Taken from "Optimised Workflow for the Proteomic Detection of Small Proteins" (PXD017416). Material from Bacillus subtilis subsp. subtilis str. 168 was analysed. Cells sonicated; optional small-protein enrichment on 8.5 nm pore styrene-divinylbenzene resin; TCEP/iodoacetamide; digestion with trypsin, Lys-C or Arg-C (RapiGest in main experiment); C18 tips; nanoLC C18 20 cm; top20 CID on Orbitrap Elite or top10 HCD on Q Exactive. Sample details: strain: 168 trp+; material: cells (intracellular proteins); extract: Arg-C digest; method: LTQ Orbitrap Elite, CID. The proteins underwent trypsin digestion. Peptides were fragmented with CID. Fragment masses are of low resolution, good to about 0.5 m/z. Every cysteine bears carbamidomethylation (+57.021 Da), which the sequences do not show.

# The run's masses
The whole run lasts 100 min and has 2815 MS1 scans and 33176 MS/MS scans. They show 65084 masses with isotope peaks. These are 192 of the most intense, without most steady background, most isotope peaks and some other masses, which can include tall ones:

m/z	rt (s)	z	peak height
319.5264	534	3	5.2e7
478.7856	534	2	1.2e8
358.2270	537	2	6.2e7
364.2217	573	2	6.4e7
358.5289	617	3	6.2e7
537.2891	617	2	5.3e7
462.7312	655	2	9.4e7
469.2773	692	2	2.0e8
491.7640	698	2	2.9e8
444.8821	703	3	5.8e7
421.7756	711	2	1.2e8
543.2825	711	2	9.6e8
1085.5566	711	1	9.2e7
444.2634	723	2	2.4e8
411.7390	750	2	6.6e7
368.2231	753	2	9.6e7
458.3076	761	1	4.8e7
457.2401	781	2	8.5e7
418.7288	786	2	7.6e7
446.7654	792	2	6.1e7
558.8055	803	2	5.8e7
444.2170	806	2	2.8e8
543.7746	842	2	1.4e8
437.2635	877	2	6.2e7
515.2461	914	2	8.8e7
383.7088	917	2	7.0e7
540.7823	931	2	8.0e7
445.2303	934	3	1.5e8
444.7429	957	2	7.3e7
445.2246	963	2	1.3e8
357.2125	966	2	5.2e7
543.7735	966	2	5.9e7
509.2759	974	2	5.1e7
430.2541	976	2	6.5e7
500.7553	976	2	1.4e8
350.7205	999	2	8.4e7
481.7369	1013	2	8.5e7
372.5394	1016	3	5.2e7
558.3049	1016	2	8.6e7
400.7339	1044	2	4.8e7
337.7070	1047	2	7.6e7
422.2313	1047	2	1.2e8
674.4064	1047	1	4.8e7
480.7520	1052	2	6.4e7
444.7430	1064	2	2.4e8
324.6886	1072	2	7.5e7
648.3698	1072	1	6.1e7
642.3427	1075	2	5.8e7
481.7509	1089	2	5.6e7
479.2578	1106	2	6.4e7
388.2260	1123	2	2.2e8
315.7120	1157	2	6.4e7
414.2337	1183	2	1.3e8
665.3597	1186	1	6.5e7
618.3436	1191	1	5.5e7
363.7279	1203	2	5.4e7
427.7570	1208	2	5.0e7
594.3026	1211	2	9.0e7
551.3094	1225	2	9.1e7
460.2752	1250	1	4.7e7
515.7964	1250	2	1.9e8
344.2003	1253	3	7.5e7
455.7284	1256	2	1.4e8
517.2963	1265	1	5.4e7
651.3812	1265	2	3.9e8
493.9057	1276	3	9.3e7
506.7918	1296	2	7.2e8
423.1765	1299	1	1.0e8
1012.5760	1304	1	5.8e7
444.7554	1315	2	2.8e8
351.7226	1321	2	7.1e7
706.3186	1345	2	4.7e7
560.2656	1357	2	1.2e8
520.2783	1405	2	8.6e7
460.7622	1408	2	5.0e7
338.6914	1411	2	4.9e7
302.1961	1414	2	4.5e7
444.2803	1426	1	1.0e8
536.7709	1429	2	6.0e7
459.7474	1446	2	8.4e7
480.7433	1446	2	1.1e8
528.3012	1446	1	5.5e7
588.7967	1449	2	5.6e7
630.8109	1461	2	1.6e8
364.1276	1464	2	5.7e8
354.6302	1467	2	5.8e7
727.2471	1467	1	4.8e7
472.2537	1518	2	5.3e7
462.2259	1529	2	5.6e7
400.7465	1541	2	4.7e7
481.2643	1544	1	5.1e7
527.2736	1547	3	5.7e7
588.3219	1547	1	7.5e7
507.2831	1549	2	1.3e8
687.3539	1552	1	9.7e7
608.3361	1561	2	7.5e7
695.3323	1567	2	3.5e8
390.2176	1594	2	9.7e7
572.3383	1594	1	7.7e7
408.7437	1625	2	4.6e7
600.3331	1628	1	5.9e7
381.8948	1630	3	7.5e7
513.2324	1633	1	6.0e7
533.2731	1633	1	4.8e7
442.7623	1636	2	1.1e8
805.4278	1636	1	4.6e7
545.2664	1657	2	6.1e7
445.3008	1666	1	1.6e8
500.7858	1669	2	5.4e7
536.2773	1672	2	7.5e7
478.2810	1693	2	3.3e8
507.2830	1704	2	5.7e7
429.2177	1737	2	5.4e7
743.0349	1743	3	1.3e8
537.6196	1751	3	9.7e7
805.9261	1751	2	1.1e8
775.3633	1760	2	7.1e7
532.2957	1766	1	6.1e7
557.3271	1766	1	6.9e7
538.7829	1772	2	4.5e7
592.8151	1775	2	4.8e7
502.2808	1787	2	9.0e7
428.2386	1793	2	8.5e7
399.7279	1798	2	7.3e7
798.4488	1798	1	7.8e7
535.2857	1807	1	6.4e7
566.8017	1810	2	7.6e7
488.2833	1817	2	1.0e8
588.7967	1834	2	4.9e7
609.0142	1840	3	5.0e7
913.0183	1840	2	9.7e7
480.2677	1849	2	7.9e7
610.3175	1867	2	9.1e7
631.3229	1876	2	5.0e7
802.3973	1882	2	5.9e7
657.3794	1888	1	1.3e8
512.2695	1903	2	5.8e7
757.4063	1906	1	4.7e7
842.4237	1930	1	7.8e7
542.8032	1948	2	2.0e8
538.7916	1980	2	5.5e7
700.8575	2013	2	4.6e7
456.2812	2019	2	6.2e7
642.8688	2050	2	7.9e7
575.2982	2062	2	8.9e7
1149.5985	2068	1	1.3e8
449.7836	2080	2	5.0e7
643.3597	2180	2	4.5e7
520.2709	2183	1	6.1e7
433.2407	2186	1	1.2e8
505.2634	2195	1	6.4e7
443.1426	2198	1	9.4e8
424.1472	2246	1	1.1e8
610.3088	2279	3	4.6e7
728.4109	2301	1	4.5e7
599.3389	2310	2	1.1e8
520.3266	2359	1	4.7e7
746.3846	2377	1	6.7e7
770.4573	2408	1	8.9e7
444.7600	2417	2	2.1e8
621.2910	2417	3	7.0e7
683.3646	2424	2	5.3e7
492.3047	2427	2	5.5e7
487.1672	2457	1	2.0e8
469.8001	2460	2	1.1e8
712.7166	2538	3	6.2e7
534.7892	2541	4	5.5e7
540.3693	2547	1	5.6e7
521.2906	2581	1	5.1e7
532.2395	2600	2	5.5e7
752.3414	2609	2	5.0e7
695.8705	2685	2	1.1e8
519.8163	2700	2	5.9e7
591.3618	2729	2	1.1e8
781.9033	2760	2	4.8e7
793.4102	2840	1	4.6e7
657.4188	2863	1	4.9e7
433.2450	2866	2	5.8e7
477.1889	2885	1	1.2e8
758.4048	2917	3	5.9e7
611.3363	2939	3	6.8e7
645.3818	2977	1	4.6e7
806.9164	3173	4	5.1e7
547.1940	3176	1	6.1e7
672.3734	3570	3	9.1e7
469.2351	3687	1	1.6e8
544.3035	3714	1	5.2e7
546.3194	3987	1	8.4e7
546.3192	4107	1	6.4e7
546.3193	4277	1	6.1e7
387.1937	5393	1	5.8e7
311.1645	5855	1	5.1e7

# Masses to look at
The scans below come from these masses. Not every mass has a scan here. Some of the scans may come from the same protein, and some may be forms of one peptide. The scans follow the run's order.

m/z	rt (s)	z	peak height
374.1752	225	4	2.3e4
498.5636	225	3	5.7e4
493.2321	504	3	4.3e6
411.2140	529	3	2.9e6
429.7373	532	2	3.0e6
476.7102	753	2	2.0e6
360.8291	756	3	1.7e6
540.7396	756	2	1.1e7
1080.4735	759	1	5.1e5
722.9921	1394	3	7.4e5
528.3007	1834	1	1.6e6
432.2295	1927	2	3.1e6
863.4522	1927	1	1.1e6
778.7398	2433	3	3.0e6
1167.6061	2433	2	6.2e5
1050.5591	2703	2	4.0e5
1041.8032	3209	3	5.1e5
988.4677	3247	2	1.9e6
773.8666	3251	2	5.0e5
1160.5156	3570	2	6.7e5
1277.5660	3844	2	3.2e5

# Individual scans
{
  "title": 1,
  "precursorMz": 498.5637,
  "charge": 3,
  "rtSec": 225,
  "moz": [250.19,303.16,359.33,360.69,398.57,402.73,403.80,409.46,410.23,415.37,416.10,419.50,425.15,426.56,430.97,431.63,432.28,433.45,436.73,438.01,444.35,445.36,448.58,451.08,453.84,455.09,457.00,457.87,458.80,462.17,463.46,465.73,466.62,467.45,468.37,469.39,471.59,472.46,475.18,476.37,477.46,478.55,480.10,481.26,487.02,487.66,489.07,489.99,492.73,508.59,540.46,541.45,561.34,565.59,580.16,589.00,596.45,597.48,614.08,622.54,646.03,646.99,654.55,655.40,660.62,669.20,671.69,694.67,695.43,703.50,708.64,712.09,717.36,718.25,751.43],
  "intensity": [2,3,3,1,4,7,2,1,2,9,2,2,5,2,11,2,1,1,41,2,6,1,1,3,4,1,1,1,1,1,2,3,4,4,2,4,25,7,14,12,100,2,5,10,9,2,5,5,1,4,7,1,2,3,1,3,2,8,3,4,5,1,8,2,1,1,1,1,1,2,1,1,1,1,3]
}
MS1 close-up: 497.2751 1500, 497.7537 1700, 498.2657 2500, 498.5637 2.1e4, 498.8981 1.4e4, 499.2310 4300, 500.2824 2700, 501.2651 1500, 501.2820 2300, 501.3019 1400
Ranked matches:
1. ADNNKM(+15.99)SREEAGR 0.99
Assigned peaks: 436.73 = y11+++, 475.18 = y12+++, 415.37 = b4+ or y4-NH3+, 597.48 = y10++, 540.46 = y9++, 402.73 = y7++, 359.33 = y6++, 303.16 = y3+

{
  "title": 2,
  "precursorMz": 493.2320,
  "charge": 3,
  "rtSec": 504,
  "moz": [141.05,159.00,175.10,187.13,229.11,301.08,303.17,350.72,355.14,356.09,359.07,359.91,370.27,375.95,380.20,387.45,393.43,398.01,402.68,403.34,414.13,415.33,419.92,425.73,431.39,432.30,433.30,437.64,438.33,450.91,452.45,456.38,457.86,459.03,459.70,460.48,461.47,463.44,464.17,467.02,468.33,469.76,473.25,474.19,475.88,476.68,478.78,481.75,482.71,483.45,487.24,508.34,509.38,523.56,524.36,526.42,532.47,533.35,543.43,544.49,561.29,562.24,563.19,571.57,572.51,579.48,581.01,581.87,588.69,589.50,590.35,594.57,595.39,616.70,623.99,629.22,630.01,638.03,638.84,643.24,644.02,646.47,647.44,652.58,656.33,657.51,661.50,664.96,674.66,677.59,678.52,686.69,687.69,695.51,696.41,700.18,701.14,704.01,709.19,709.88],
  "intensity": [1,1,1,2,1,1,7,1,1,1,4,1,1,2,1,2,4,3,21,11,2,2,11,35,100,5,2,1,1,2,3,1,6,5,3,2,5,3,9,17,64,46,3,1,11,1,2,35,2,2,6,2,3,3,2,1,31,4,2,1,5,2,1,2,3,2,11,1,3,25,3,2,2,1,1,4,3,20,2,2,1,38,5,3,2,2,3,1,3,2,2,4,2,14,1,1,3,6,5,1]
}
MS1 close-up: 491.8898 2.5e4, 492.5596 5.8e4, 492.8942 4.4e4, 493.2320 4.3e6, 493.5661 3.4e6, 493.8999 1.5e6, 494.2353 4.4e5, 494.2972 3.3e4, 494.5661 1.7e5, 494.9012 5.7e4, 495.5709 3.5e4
Relative to scan 1, the neutral mass is about 16.00 Da lighter. Recurring here: scan 1's y3+ and y7++. Shifted by that mass, divided by the ion's charge: that scan's y9++ to 532.47, y10++ to 589.50, y11+++ to 431.39, y12+++ to 469.76.
Ranked matches:
1. ADNNKMSREEAGR 0.99
Assigned peaks: 431.39 = y11+++, 468.33 = y8++, 469.76 = y12+++, 646.47 = y11++, 532.47 = y9++, 589.50 = y10++, 402.68 = y7++, 303.17 = y3+, 704.01 = y12++, 561.29 = y5+, 187.13 = b2+, 562.24 = y5+ iso1

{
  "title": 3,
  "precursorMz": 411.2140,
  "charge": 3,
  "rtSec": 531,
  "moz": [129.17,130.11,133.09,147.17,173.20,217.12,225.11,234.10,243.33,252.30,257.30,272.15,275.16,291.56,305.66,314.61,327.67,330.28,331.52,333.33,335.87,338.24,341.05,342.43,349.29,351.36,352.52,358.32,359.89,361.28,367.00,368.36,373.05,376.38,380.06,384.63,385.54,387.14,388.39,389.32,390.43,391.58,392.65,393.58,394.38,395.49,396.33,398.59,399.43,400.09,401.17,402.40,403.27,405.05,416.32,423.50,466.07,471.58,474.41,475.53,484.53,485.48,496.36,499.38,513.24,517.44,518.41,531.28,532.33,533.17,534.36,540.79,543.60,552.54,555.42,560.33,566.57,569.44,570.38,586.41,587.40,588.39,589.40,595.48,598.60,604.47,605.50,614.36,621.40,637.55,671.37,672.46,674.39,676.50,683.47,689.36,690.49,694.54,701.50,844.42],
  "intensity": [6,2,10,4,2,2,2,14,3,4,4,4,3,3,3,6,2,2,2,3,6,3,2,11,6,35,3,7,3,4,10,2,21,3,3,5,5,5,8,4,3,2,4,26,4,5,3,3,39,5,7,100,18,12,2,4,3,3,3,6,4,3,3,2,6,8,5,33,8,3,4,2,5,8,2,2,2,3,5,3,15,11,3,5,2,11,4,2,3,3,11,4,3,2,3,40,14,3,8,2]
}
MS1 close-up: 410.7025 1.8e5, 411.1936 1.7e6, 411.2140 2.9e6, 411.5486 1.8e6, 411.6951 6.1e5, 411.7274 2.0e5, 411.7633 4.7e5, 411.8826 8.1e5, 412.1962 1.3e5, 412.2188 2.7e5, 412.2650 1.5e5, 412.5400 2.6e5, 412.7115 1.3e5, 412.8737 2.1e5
Ranked matches:
1. QMGADILDIQK 0.50
2. another sequence or form 0.50
Assigned peaks: 552.54 = y10++, 388.39 = y3+, 147.17 = y1+, 275.16 = y2+

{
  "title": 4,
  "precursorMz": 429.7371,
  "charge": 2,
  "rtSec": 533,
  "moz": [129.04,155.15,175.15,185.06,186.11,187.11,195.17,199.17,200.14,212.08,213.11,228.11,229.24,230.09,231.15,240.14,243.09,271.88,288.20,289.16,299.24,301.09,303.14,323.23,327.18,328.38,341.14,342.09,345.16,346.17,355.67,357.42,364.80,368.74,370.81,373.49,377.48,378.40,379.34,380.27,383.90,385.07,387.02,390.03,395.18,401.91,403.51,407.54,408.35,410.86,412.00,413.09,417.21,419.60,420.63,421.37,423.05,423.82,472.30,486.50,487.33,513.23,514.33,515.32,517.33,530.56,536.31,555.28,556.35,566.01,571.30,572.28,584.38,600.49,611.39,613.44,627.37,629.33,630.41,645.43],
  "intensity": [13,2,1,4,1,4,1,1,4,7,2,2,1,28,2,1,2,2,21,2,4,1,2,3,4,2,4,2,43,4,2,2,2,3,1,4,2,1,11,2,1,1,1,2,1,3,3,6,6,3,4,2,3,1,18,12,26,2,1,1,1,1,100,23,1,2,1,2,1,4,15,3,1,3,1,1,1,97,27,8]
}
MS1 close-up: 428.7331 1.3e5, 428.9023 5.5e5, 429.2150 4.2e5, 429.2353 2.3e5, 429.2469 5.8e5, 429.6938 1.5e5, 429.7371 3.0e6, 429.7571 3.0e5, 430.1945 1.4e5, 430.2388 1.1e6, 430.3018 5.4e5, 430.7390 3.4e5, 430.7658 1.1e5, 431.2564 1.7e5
Ranked matches:
1. TKDPELR 0.99
Assigned peaks: 514.33 = y4+, 629.33 = y5+, 345.16 = b3+, 230.09 = b2+, 630.41 = y5+ iso1, 515.32 = y4+ iso1, 288.20 = y2+, 420.63 = p-H2O++, 571.30 = b5+, 379.34 = y6++, 212.08 = b2-H2O+, 327.18 = b3-H2O+, 417.21 = y3+, 572.28 = b5+ iso1

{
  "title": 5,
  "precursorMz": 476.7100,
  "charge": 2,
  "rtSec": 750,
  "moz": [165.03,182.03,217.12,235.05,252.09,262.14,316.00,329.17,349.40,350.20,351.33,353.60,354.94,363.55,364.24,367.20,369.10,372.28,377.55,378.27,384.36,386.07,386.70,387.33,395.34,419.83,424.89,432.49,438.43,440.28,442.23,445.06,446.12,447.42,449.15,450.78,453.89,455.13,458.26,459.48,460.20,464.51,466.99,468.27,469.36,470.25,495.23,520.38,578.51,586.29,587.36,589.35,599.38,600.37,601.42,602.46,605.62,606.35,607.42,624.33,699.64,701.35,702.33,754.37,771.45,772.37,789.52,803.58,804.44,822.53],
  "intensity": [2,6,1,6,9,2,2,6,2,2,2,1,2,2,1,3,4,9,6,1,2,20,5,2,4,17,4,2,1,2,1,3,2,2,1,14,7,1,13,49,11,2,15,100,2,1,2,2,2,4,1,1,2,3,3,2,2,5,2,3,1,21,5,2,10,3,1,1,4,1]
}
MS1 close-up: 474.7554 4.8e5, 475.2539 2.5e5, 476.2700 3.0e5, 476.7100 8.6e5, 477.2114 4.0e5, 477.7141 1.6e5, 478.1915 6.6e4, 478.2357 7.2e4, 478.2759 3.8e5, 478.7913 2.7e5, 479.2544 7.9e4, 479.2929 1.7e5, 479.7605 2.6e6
Ranked matches:
1. NHDKEFY 0.99
Assigned peaks: 701.35 = y5+, 419.83 = y6++, 458.26 = y3+, 771.45 = b6+, 252.09 = b2+, 329.17 = y2+, 235.05 = b2-NH3+, 182.03 = y1+, 606.35 = b5-H2O+, 702.33 = y5+ iso1, 586.29 = y4+, 624.33 = b5+, 772.37 = b6+ iso1, 367.20 = b3+, 754.37 = b6-NH3+, 440.28 = y3-H2O+, 495.23 = b4+, 351.33 = y5++, 607.42 = b5-H2O+ iso1, 587.36 = y4+ iso1

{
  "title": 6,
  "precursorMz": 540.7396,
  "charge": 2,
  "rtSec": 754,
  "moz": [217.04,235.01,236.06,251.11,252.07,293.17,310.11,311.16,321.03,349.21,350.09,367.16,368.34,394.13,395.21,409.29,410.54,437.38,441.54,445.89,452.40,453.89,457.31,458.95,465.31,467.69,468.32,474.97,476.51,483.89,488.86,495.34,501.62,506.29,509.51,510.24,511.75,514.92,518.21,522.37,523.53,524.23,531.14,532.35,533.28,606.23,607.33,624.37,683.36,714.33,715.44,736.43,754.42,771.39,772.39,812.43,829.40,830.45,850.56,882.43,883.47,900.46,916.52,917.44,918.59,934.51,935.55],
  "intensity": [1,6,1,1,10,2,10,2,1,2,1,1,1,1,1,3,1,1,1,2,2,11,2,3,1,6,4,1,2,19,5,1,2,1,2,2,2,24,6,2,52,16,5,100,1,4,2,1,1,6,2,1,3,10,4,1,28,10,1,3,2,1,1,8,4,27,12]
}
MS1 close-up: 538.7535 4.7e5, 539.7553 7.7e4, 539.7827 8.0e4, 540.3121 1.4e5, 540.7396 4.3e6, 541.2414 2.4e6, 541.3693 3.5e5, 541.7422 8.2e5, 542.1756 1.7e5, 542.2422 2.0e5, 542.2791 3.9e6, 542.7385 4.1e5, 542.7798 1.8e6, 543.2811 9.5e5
Against scan 5, this peptide measures about 128.06 Da heavier. The peaks in common include scan 5's b2+ and b6+. Shifted by that mass, divided by the ion's charge: scan 5's y1+ to 310.11 (y2+ here), y4+ to 714.33 (y5+ here), y5+ to 829.40 (y6+ here), y6++ to 483.89 (y7++ here).
Ranked matches:
1. NHDKEFYQ 0.99
Assigned peaks: 829.40 = y6+, 934.51 = b7+, 483.89 = y7++, 935.55 = b7+ iso1, 771.39 = b6+, 310.11 = y2+, 252.07 = b2+, 830.45 = y6+ iso1, 917.44 = b7-NH3+, 467.69 = b7++, 714.33 = y5+, 235.01 = b2-NH3+, 772.39 = b6+ iso1, 918.59 = b7-NH3+ iso1, 606.23 = b5-H2O+, 754.42 = b6-NH3+, 715.44 = y5+ iso1

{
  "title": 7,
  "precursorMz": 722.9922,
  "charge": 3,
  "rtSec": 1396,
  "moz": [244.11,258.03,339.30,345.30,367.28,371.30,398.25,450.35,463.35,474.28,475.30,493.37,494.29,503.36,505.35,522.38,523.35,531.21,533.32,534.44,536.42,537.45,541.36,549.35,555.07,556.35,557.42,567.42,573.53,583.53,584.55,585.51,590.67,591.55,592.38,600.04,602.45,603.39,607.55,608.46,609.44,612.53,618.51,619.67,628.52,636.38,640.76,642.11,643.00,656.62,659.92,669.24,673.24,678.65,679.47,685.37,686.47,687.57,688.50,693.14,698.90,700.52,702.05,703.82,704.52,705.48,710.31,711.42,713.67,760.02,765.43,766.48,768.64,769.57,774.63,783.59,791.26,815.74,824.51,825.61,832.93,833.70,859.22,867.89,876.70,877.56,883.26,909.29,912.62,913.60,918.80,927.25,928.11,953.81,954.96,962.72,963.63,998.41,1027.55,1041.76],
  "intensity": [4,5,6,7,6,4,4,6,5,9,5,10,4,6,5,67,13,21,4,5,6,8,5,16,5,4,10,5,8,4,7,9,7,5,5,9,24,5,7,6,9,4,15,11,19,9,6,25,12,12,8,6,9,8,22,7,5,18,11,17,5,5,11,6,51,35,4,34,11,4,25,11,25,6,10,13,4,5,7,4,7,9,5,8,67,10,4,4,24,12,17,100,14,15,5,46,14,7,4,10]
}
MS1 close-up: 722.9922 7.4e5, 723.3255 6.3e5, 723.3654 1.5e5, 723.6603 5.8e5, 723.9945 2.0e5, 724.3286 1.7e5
Ranked matches:
1. GGEATSENHDKEFYQEIGR 0.99
Assigned peaks: 927.25 = y15++, 876.70 = y14++, 962.72 = y16++, 711.42 = y11++, 768.64 = y12++, 765.43 = y6+, 912.62 = y7+, 602.45 = y5+, 628.52 = b12++, 618.51 = y15+++, 783.59 = b14++, 913.60 = y7+ iso1, 766.48 = y6+ iso1, 702.05 = b13++, 1041.76 = y8+, 774.63 = b14-H2O++, 585.51 = y9++, 474.28 = y4+, 345.30 = y3+, 998.41 = b10+, 832.93 = y13++, 503.36 = b6+, 603.39 = y5+ iso1, 244.11 = b3+, 398.25 = b5-H2O+

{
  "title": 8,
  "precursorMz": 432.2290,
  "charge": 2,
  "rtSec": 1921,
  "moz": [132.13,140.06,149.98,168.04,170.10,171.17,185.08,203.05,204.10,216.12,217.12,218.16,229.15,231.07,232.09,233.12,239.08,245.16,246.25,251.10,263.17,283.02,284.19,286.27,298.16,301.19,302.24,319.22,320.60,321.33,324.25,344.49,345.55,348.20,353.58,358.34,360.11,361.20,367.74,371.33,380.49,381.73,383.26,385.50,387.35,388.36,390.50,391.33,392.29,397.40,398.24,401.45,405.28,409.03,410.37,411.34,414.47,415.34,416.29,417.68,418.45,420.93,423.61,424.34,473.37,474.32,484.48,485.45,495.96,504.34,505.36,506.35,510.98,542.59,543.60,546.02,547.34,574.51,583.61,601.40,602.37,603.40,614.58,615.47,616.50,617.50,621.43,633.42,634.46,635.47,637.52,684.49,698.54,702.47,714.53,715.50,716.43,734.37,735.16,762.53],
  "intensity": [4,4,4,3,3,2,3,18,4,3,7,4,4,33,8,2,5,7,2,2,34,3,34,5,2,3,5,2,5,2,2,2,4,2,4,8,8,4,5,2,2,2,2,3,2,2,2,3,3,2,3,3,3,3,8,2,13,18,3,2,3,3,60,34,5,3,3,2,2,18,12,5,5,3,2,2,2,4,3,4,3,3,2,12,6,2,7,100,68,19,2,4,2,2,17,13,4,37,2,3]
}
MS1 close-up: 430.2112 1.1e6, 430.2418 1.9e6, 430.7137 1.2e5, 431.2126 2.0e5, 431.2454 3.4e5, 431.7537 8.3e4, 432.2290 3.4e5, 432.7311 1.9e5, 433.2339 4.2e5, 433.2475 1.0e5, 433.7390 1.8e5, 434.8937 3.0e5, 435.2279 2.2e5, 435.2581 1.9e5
Ranked matches:
1. TEELKLM 0.99
Assigned peaks: 633.42 = y5+, 423.61 = p-H2O++, 263.17 = y2+, 231.07 = b2+, 504.34 = y4+, 203.05 = a2+, 714.53 = b6+, 360.11 = b3+, 245.16 = y2-H2O+, 601.40 = b5+, 149.98 = y1+, 391.33 = y3+

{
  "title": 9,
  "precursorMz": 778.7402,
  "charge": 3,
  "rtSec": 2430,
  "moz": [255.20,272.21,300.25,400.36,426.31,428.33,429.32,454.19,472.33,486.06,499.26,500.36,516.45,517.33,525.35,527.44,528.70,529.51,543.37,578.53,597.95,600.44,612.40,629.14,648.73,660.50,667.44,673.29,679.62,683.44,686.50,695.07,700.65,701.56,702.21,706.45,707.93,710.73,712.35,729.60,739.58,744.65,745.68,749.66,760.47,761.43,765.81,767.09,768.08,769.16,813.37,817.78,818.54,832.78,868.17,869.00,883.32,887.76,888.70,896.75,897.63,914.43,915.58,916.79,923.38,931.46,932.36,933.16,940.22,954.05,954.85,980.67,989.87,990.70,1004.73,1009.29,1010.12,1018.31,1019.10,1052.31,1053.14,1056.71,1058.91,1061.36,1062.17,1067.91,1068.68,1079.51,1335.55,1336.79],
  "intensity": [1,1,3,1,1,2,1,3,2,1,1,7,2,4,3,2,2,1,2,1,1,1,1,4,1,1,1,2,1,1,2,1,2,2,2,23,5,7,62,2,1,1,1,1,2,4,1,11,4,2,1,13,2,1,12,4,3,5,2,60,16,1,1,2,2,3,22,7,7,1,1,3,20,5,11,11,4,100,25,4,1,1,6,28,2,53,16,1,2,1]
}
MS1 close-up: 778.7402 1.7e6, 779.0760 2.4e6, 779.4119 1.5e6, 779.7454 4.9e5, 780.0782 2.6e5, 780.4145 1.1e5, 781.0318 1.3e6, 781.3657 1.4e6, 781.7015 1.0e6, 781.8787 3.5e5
Ranked matches:
1. SLVGDAGTTLYTVGSQKEVPGVR 0.99
Assigned peaks: 1018.31 = y20++, 712.35 = b15++ or y21+++, 896.75 = y17++, 1067.91 = y21++, 706.45 = y21-H2O+++ or y21-NH3+++, 932.36 = y18++, 989.87 = y19++, 817.78 = y15++, 868.17 = y16++, 767.09 = y14++ or b16-H2O++, 1009.29 = y20-H2O++, 500.36 = y9++, 629.14 = y12++, 454.19 = b5-H2O+, 980.67 = y19-H2O++, 300.25 = b3+, 525.35 = b6-H2O+, 528.70 = y10++, 527.44 = y5+, 472.33 = b5+, 428.33 = y4+

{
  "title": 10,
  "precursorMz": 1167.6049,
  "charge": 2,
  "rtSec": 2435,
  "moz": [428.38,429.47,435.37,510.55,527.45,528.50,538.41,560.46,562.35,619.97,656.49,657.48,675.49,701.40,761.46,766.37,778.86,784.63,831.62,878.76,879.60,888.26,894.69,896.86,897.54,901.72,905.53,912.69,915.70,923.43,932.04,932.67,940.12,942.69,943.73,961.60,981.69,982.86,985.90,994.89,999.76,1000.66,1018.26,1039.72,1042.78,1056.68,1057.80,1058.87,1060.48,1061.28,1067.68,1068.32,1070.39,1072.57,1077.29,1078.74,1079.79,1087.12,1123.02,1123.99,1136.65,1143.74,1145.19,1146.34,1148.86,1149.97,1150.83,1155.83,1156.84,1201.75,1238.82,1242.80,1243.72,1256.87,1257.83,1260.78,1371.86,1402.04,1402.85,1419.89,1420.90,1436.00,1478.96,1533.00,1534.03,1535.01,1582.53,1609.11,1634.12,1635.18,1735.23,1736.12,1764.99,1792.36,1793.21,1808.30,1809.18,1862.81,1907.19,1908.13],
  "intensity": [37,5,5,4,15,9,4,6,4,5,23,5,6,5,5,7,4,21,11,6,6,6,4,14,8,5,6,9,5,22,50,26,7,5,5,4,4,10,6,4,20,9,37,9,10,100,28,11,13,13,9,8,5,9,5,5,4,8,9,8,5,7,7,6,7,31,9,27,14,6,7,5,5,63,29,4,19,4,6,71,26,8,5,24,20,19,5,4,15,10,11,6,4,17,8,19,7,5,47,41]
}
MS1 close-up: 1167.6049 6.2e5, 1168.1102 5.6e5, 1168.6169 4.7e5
Same neutral mass as scan 9, at another charge and at about the same time. The peaks in common include that scan's y4+, y5+, y17++, y18++, y20++ and y21++.
Ranked matches:
1. SLVGDAGTTLYTVGSQKEVPGVR 0.90
Assigned peaks: 1056.68 = y10+, 1419.89 = y13+, 1256.87 = y12+, 932.04 = y18++, 1907.19 = b19+, 1908.13 = b19+ iso1, 1018.26 = y20++, 428.38 = y4+, 1257.83 = y12+ iso1, 1057.80 = y10+ iso1, 1155.83 = y11+, 1420.90 = y13+ iso1, 1533.00 = y14+, 656.49 = y6+, 784.63 = y7+, 1534.03 = y14+ iso1, 999.76 = y9+, 1634.12 = y15+, 527.45 = y5+, 1156.84 = y11+ iso1, 896.86 = y17++, 1735.23 = y16+, 1635.18 = y15+ iso1, 912.69 = y8+, 1000.66 = y9+ iso1, 1067.68 = y21++, 1039.72 = y10-NH3+, 897.54 = b10-H2O+, 1238.82 = y12-H2O+, 1736.12 = y16+ iso1, 1402.85 = y13-NH3+, 1078.74 = b11+, 915.70 = b10+, 657.48 = y6+ iso1, 429.47 = y4+ iso1, 981.69 = y9-H2O+, 1260.78 = b13-H2O+, 510.55 = y5-NH3+, 1079.79 = b11+ iso1, 1402.04 = y13-H2O+, 894.69 = y8-H2O+

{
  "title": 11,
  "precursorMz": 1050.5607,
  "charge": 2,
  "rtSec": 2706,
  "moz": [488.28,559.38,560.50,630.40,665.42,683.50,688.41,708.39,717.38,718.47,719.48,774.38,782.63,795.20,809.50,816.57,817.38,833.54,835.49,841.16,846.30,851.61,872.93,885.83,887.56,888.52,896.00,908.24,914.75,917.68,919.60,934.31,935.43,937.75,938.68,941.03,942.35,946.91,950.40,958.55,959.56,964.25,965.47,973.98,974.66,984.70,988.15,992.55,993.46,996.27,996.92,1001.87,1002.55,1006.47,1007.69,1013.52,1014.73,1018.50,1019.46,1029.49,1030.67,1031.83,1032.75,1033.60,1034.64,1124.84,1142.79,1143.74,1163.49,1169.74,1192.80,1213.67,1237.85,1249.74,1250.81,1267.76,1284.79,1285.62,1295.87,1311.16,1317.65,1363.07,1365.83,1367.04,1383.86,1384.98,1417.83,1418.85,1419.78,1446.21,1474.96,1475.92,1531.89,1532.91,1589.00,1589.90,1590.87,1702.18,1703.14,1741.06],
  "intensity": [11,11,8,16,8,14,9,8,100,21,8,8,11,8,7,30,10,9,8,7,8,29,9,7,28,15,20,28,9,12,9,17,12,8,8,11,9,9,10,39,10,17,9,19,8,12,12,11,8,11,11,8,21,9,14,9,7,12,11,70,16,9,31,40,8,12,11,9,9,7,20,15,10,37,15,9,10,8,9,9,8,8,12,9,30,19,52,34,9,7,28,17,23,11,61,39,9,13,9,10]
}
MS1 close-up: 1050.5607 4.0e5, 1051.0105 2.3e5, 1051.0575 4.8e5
Ranked matches:
1. TLAIIGGGPAGYAAAVSAAQQGR 0.99
Assigned peaks: 717.38 = y7+, 1029.49 = y11+, 1589.00 = y18+, 1417.83 = y15+, 1589.90 = y18+ iso1, 958.55 = y10+, 1249.74 = y13+, 1418.85 = y15+ iso1, 816.57 = y8+, 1383.86 = b16+, 851.61 = b10+, 908.24 = y20++, 887.56 = y9+, 1474.96 = y16+, 1531.89 = y17+, 718.47 = y7+ iso1, 1192.80 = y12+, 1384.98 = b16+ iso1, 1475.92 = y16+ iso1, 1030.67 = y11+ iso1, 630.40 = y6+, 888.52 = y9+ iso1, 1250.81 = y13+ iso1, 1213.67 = b14+, 683.50 = b8+, 1365.83 = b16-H2O+, 1142.79 = b13+, 488.28 = y4+, 1532.91 = y17+ iso1, 559.38 = y5+, 1284.79 = b15+, 817.38 = y8+ iso1, 959.56 = y10+ iso1, 1741.06 = b20+, 1143.74 = b13+ iso1, 833.54 = b10-H2O+, 795.20 = y18++, 665.42 = b8-H2O+, 1285.62 = b15+ iso1

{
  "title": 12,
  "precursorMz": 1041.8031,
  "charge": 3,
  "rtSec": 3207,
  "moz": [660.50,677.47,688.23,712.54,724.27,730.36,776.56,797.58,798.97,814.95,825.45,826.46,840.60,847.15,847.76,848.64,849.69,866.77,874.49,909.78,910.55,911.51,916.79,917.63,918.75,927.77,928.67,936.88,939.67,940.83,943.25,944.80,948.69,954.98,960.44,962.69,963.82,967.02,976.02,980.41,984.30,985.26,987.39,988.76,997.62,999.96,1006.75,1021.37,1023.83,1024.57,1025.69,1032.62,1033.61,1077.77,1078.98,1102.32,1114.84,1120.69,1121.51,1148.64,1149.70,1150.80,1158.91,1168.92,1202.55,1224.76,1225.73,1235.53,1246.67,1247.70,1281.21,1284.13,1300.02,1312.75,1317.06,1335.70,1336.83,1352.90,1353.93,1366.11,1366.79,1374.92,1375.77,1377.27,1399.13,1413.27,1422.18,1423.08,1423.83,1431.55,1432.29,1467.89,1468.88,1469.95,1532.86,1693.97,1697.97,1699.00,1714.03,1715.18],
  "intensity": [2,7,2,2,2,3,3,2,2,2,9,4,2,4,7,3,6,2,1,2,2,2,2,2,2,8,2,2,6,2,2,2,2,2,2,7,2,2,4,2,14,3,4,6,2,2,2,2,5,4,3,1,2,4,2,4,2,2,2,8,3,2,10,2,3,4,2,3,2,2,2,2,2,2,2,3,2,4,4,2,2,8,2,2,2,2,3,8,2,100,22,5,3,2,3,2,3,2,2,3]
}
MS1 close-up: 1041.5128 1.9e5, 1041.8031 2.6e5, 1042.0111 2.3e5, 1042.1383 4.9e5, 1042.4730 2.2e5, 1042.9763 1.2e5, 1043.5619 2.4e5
Ranked matches:
1. RNQGNSFNDDPFANDGKPIDISDDDLPF 0.90
Assigned peaks: 1431.55 = b26++, 1158.91 = b21++, 1148.64 = b10+, 939.67 = b17++, 847.15 = b15++, 1102.32 = b20++, 1246.67 = y11+, 1247.70 = y11+ iso1

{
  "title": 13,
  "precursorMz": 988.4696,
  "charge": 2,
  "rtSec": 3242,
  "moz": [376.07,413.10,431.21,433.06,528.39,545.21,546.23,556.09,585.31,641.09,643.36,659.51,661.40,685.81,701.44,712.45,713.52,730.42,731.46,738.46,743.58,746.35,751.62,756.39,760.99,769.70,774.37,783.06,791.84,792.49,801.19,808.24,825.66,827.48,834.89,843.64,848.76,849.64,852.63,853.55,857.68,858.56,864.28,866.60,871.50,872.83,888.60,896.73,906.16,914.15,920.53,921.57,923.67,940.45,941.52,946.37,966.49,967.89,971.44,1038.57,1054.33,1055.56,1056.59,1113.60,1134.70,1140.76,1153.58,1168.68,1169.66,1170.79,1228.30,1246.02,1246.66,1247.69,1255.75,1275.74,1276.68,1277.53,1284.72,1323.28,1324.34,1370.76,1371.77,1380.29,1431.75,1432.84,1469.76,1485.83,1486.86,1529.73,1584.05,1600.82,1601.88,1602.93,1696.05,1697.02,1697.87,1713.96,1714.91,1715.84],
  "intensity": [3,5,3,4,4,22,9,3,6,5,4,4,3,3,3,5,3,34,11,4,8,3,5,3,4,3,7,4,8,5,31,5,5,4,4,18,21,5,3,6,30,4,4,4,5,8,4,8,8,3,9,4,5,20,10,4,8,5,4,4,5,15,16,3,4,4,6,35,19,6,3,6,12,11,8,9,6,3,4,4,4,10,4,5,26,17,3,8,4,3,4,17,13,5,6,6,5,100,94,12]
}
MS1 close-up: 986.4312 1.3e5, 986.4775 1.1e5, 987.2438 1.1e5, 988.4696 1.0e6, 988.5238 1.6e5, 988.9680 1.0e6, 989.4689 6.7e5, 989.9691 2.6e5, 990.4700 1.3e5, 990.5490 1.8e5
Ranked matches:
1. PFANDGKPIDISDDDLPF 0.99
Assigned peaks: 1713.96 = b16+, 1714.91 = b16+ iso1, 1168.68 = b11+, 730.42 = b7+, 801.19 = b15++, 857.68 = b16++ or y16-H2O++, 1431.75 = y13+, 545.21 = b5+, 940.45 = b9+, 1169.66 = b11+ iso1, 1432.84 = y13+ iso1, 1600.82 = b15+, 1055.56 = b10+, 1601.88 = b15+ iso1, 1246.66 = y11+, 1247.69 = y11+ iso1, 731.46 = b7+ iso1, 1370.76 = b13+, 941.52 = b9+ iso1, 546.23 = b5+ iso1, 1485.83 = b14+, 1255.75 = b12+, 585.31 = b6-NH3+, 712.45 = b7-H2O+, 1486.86 = b14+ iso1, 1371.77 = b13+ iso1, 1038.57 = b10-NH3+, 827.48 = b8+, 866.60 = y16++, 1529.73 = y14-NH3+

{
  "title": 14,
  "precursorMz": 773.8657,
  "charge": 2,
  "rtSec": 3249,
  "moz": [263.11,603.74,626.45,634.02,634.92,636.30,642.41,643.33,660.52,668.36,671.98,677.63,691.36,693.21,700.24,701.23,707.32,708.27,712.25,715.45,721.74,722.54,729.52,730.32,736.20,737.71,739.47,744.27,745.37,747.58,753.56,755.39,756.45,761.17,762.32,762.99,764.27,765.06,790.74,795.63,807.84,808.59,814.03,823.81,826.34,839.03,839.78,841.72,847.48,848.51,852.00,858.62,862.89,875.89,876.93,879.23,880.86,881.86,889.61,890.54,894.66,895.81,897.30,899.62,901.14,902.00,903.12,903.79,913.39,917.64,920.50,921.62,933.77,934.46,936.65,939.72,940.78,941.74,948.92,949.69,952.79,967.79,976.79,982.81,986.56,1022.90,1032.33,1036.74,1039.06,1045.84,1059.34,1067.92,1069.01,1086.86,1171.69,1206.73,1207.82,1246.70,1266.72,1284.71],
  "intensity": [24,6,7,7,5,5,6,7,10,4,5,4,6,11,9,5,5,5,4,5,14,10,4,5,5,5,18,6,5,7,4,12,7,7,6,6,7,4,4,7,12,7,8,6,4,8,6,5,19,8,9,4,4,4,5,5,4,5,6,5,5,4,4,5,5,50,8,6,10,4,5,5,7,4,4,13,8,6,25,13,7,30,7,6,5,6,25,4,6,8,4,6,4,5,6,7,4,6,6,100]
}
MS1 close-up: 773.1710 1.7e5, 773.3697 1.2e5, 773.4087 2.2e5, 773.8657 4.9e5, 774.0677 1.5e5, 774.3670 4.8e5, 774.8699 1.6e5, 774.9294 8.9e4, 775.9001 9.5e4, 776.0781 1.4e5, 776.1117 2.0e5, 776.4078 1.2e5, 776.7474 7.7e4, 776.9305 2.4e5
Relative to scan 13, the neutral mass is about 429.21 Da lighter. The peaks in common include scan 13's y11+. Moved by the same mass: that scan's b10+ to 626.45 (b6+ here), b11+ to 739.47 (b7+ here), b12+ to 826.34 (b8+ here), b15+ to 1171.69 (b11+ here), b16+ to 1284.71 (b12+ here).
Ranked matches:
1. DGKPIDISDDDLPF 0.99
Assigned peaks: 1284.71 = b12+, 263.11 = y2+, 739.47 = b7+, 626.45 = b6+, 1266.72 = b12-H2O+, 1246.70 = y11+, 1171.69 = b11+, 826.34 = b8+

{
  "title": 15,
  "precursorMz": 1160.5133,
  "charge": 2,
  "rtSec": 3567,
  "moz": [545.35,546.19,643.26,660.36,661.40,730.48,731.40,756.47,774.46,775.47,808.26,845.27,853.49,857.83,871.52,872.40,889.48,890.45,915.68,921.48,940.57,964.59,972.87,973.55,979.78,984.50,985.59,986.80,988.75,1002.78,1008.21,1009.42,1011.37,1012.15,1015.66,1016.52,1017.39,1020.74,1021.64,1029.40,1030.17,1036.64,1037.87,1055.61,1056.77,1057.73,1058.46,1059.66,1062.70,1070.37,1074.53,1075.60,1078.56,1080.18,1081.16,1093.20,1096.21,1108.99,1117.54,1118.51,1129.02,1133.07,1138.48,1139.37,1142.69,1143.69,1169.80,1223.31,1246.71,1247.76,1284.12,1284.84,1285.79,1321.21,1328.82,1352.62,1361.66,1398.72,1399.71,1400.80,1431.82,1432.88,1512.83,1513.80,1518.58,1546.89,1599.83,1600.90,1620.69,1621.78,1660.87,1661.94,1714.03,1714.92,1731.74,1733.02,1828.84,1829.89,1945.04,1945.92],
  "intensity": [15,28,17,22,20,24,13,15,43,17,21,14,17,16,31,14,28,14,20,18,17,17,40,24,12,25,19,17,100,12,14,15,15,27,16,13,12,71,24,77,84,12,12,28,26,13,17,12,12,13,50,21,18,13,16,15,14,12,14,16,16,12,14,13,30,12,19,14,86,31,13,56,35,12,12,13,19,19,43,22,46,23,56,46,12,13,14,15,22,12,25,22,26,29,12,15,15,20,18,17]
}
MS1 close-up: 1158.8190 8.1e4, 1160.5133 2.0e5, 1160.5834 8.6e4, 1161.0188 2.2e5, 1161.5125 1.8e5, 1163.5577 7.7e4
Against scan 13, the neutral mass is about 344.09 Da heavier. The peaks in common include scan 13's y11+ and y13+. Shifted by that mass: scan 13's b5+ to 889.48 (b8+ here), b7+ to 1074.53 (b10+ here), b9+ to 1284.84 (b12+ here), b10+ to 1399.71 (b13+ here), b11+ to 1512.83 (b14+ here).
Ranked matches:
1. NDDPFANDGKPIDISDDDLPF 0.98
Assigned peaks: 988.75 = y18++, 1246.71 = y11+, 1284.84 = b12+, 1512.83 = b14+, 1074.53 = b10+, 1431.82 = y13+, 1513.80 = b14+ iso1, 1399.71 = b13+, 774.46 = b7+, 1285.79 = b12+ iso1, 871.52 = b8-H2O+, 1247.76 = y11+ iso1, 889.48 = b8+, 1660.87 = y15+, 1432.88 = y13+ iso1, 660.36 = b6+, 1661.94 = y15+ iso1, 1400.80 = b13+ iso1, 1075.60 = b10+ iso1, 1829.89 = b17+, 921.48 = y8+, 1945.04 = b18+, 1945.92 = b18+ iso1, 775.47 = b7+ iso1, 756.47 = b7-H2O+, 1600.90 = b15+ iso1, 1599.83 = b15+, 890.45 = b8+ iso1, 1546.89 = y14+, 1036.64 = y9+

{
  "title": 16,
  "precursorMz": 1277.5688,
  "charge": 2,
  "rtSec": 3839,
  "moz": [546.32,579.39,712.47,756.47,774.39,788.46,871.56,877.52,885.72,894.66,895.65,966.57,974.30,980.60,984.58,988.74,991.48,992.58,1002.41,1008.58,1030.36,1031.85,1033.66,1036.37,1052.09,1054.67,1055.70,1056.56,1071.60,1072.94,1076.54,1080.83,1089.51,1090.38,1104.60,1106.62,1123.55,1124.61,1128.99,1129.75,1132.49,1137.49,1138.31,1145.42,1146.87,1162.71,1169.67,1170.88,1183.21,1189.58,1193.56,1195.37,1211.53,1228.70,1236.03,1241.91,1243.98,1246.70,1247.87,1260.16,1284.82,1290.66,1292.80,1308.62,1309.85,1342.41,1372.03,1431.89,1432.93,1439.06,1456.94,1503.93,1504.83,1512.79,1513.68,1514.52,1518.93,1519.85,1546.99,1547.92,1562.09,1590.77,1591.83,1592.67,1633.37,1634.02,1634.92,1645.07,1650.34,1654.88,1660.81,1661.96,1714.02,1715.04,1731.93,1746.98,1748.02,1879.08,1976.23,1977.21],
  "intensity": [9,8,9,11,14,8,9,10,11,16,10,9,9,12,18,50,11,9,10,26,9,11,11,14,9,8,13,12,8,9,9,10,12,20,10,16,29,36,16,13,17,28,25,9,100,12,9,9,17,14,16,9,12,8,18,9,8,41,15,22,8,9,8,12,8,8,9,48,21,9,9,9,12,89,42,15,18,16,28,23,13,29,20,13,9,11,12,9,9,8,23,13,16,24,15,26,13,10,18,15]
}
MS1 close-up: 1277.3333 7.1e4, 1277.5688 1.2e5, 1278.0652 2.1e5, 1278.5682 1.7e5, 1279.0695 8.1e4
Against scan 15, the neutral mass is about 234.11 Da heavier. Shared peaks include that scan's y11+, y13+, y14+, y15+ and y18++. Moved by the same mass: scan 15's b6+ to 894.66 (b8+ here), b7+ to 1008.58 (b9+ here), b8+ to 1123.55 (b10+ here), b10+ to 1308.62 (b12+ here), b12+ to 1518.93 (b14+ here).
Ranked matches:
1. SFNDDPFANDGKPIDISDDDLPF 0.99
Assigned peaks: 1146.87 = b21++, 988.74 = y18++, 1431.89 = y13+, 1246.70 = y11+, 1123.55 = b10+, 1546.99 = y14+, 1008.58 = b9+, 1746.98 = b16+, 1660.81 = y15+, 1547.92 = y14+ iso1, 1432.93 = y13+ iso1, 1976.23 = y18+, 1518.93 = b14+, 1519.85 = b14+ iso1, 1106.62 = b10-NH3+, 894.66 = b8+, 1247.87 = y11+ iso1, 1731.93 = y16+, 1977.21 = y18+ iso1, 1661.96 = y15+ iso1, 1748.02 = b16+ iso1, 1634.92 = b15+ iso1, 980.60 = a9+, 1308.62 = b12+, 1634.02 = b15+, 991.48 = b9-NH3+, 1879.08 = y17+, 895.65 = b8+ iso1, 877.52 = b8-NH3+, 1290.66 = b12-H2O+, 1228.70 = y11-H2O+, 579.39 = b5+

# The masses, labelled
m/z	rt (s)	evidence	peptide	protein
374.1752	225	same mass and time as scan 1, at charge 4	ADNNKM(+15.99)SREEAGR	gsiB
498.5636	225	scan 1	ADNNKM(+15.99)SREEAGR	gsiB
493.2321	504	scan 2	ADNNKMSREEAGR	gsiB
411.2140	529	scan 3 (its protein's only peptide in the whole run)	QMGADILDIQK (only a guess)	Site-specific recombinase, phage integrase family (A0A0D1K8R4), if the peptide is right (rests on one peptide)
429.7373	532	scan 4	TKDPELR	ssbA
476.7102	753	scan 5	NHDKEFY	gsiB
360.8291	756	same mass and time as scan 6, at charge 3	NHDKEFYQ	gsiB
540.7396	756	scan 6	NHDKEFYQ	gsiB
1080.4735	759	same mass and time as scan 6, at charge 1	NHDKEFYQ	gsiB
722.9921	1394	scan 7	GGEATSENHDKEFYQEIGR	gsiB
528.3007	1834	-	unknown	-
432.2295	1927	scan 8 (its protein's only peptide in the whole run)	TEELKLM	nadR (rests on one peptide)
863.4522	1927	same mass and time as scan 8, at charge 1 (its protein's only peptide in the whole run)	TEELKLM	nadR (rests on one peptide)
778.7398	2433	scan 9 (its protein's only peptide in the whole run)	SLVGDAGTTLYTVGSQKEVPGVR	lysA (rests on one peptide)
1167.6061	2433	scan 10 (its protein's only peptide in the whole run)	SLVGDAGTTLYTVGSQKEVPGVR	lysA (rests on one peptide)
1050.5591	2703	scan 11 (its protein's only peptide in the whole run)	TLAIIGGGPAGYAAAVSAAQQGR	acoL (rests on one peptide)
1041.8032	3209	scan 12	RNQGNSFNDDPFANDGKPIDISDDDLPF	ssbA
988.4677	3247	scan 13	PFANDGKPIDISDDDLPF	ssbA
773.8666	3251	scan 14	DGKPIDISDDDLPF	ssbA
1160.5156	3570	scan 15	NDDPFANDGKPIDISDDDLPF	ssbA
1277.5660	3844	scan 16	SFNDDPFANDGKPIDISDDDLPF	ssbA

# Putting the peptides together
- Scans 1, 2, 5, 6 and 7: 4 peptides of Glucose starvation-inducible protein B (gsiB, P26907). These scans cover residues 2-14, 23-30 and 76-94 of its 123 residues.
- Scans 4, 12, 13, 14, 15 and 16: 6 peptides of Single-stranded DNA-binding protein A (ssbA, P37455). These scans cover residues 12-18 and 145-172 of its 172 residues.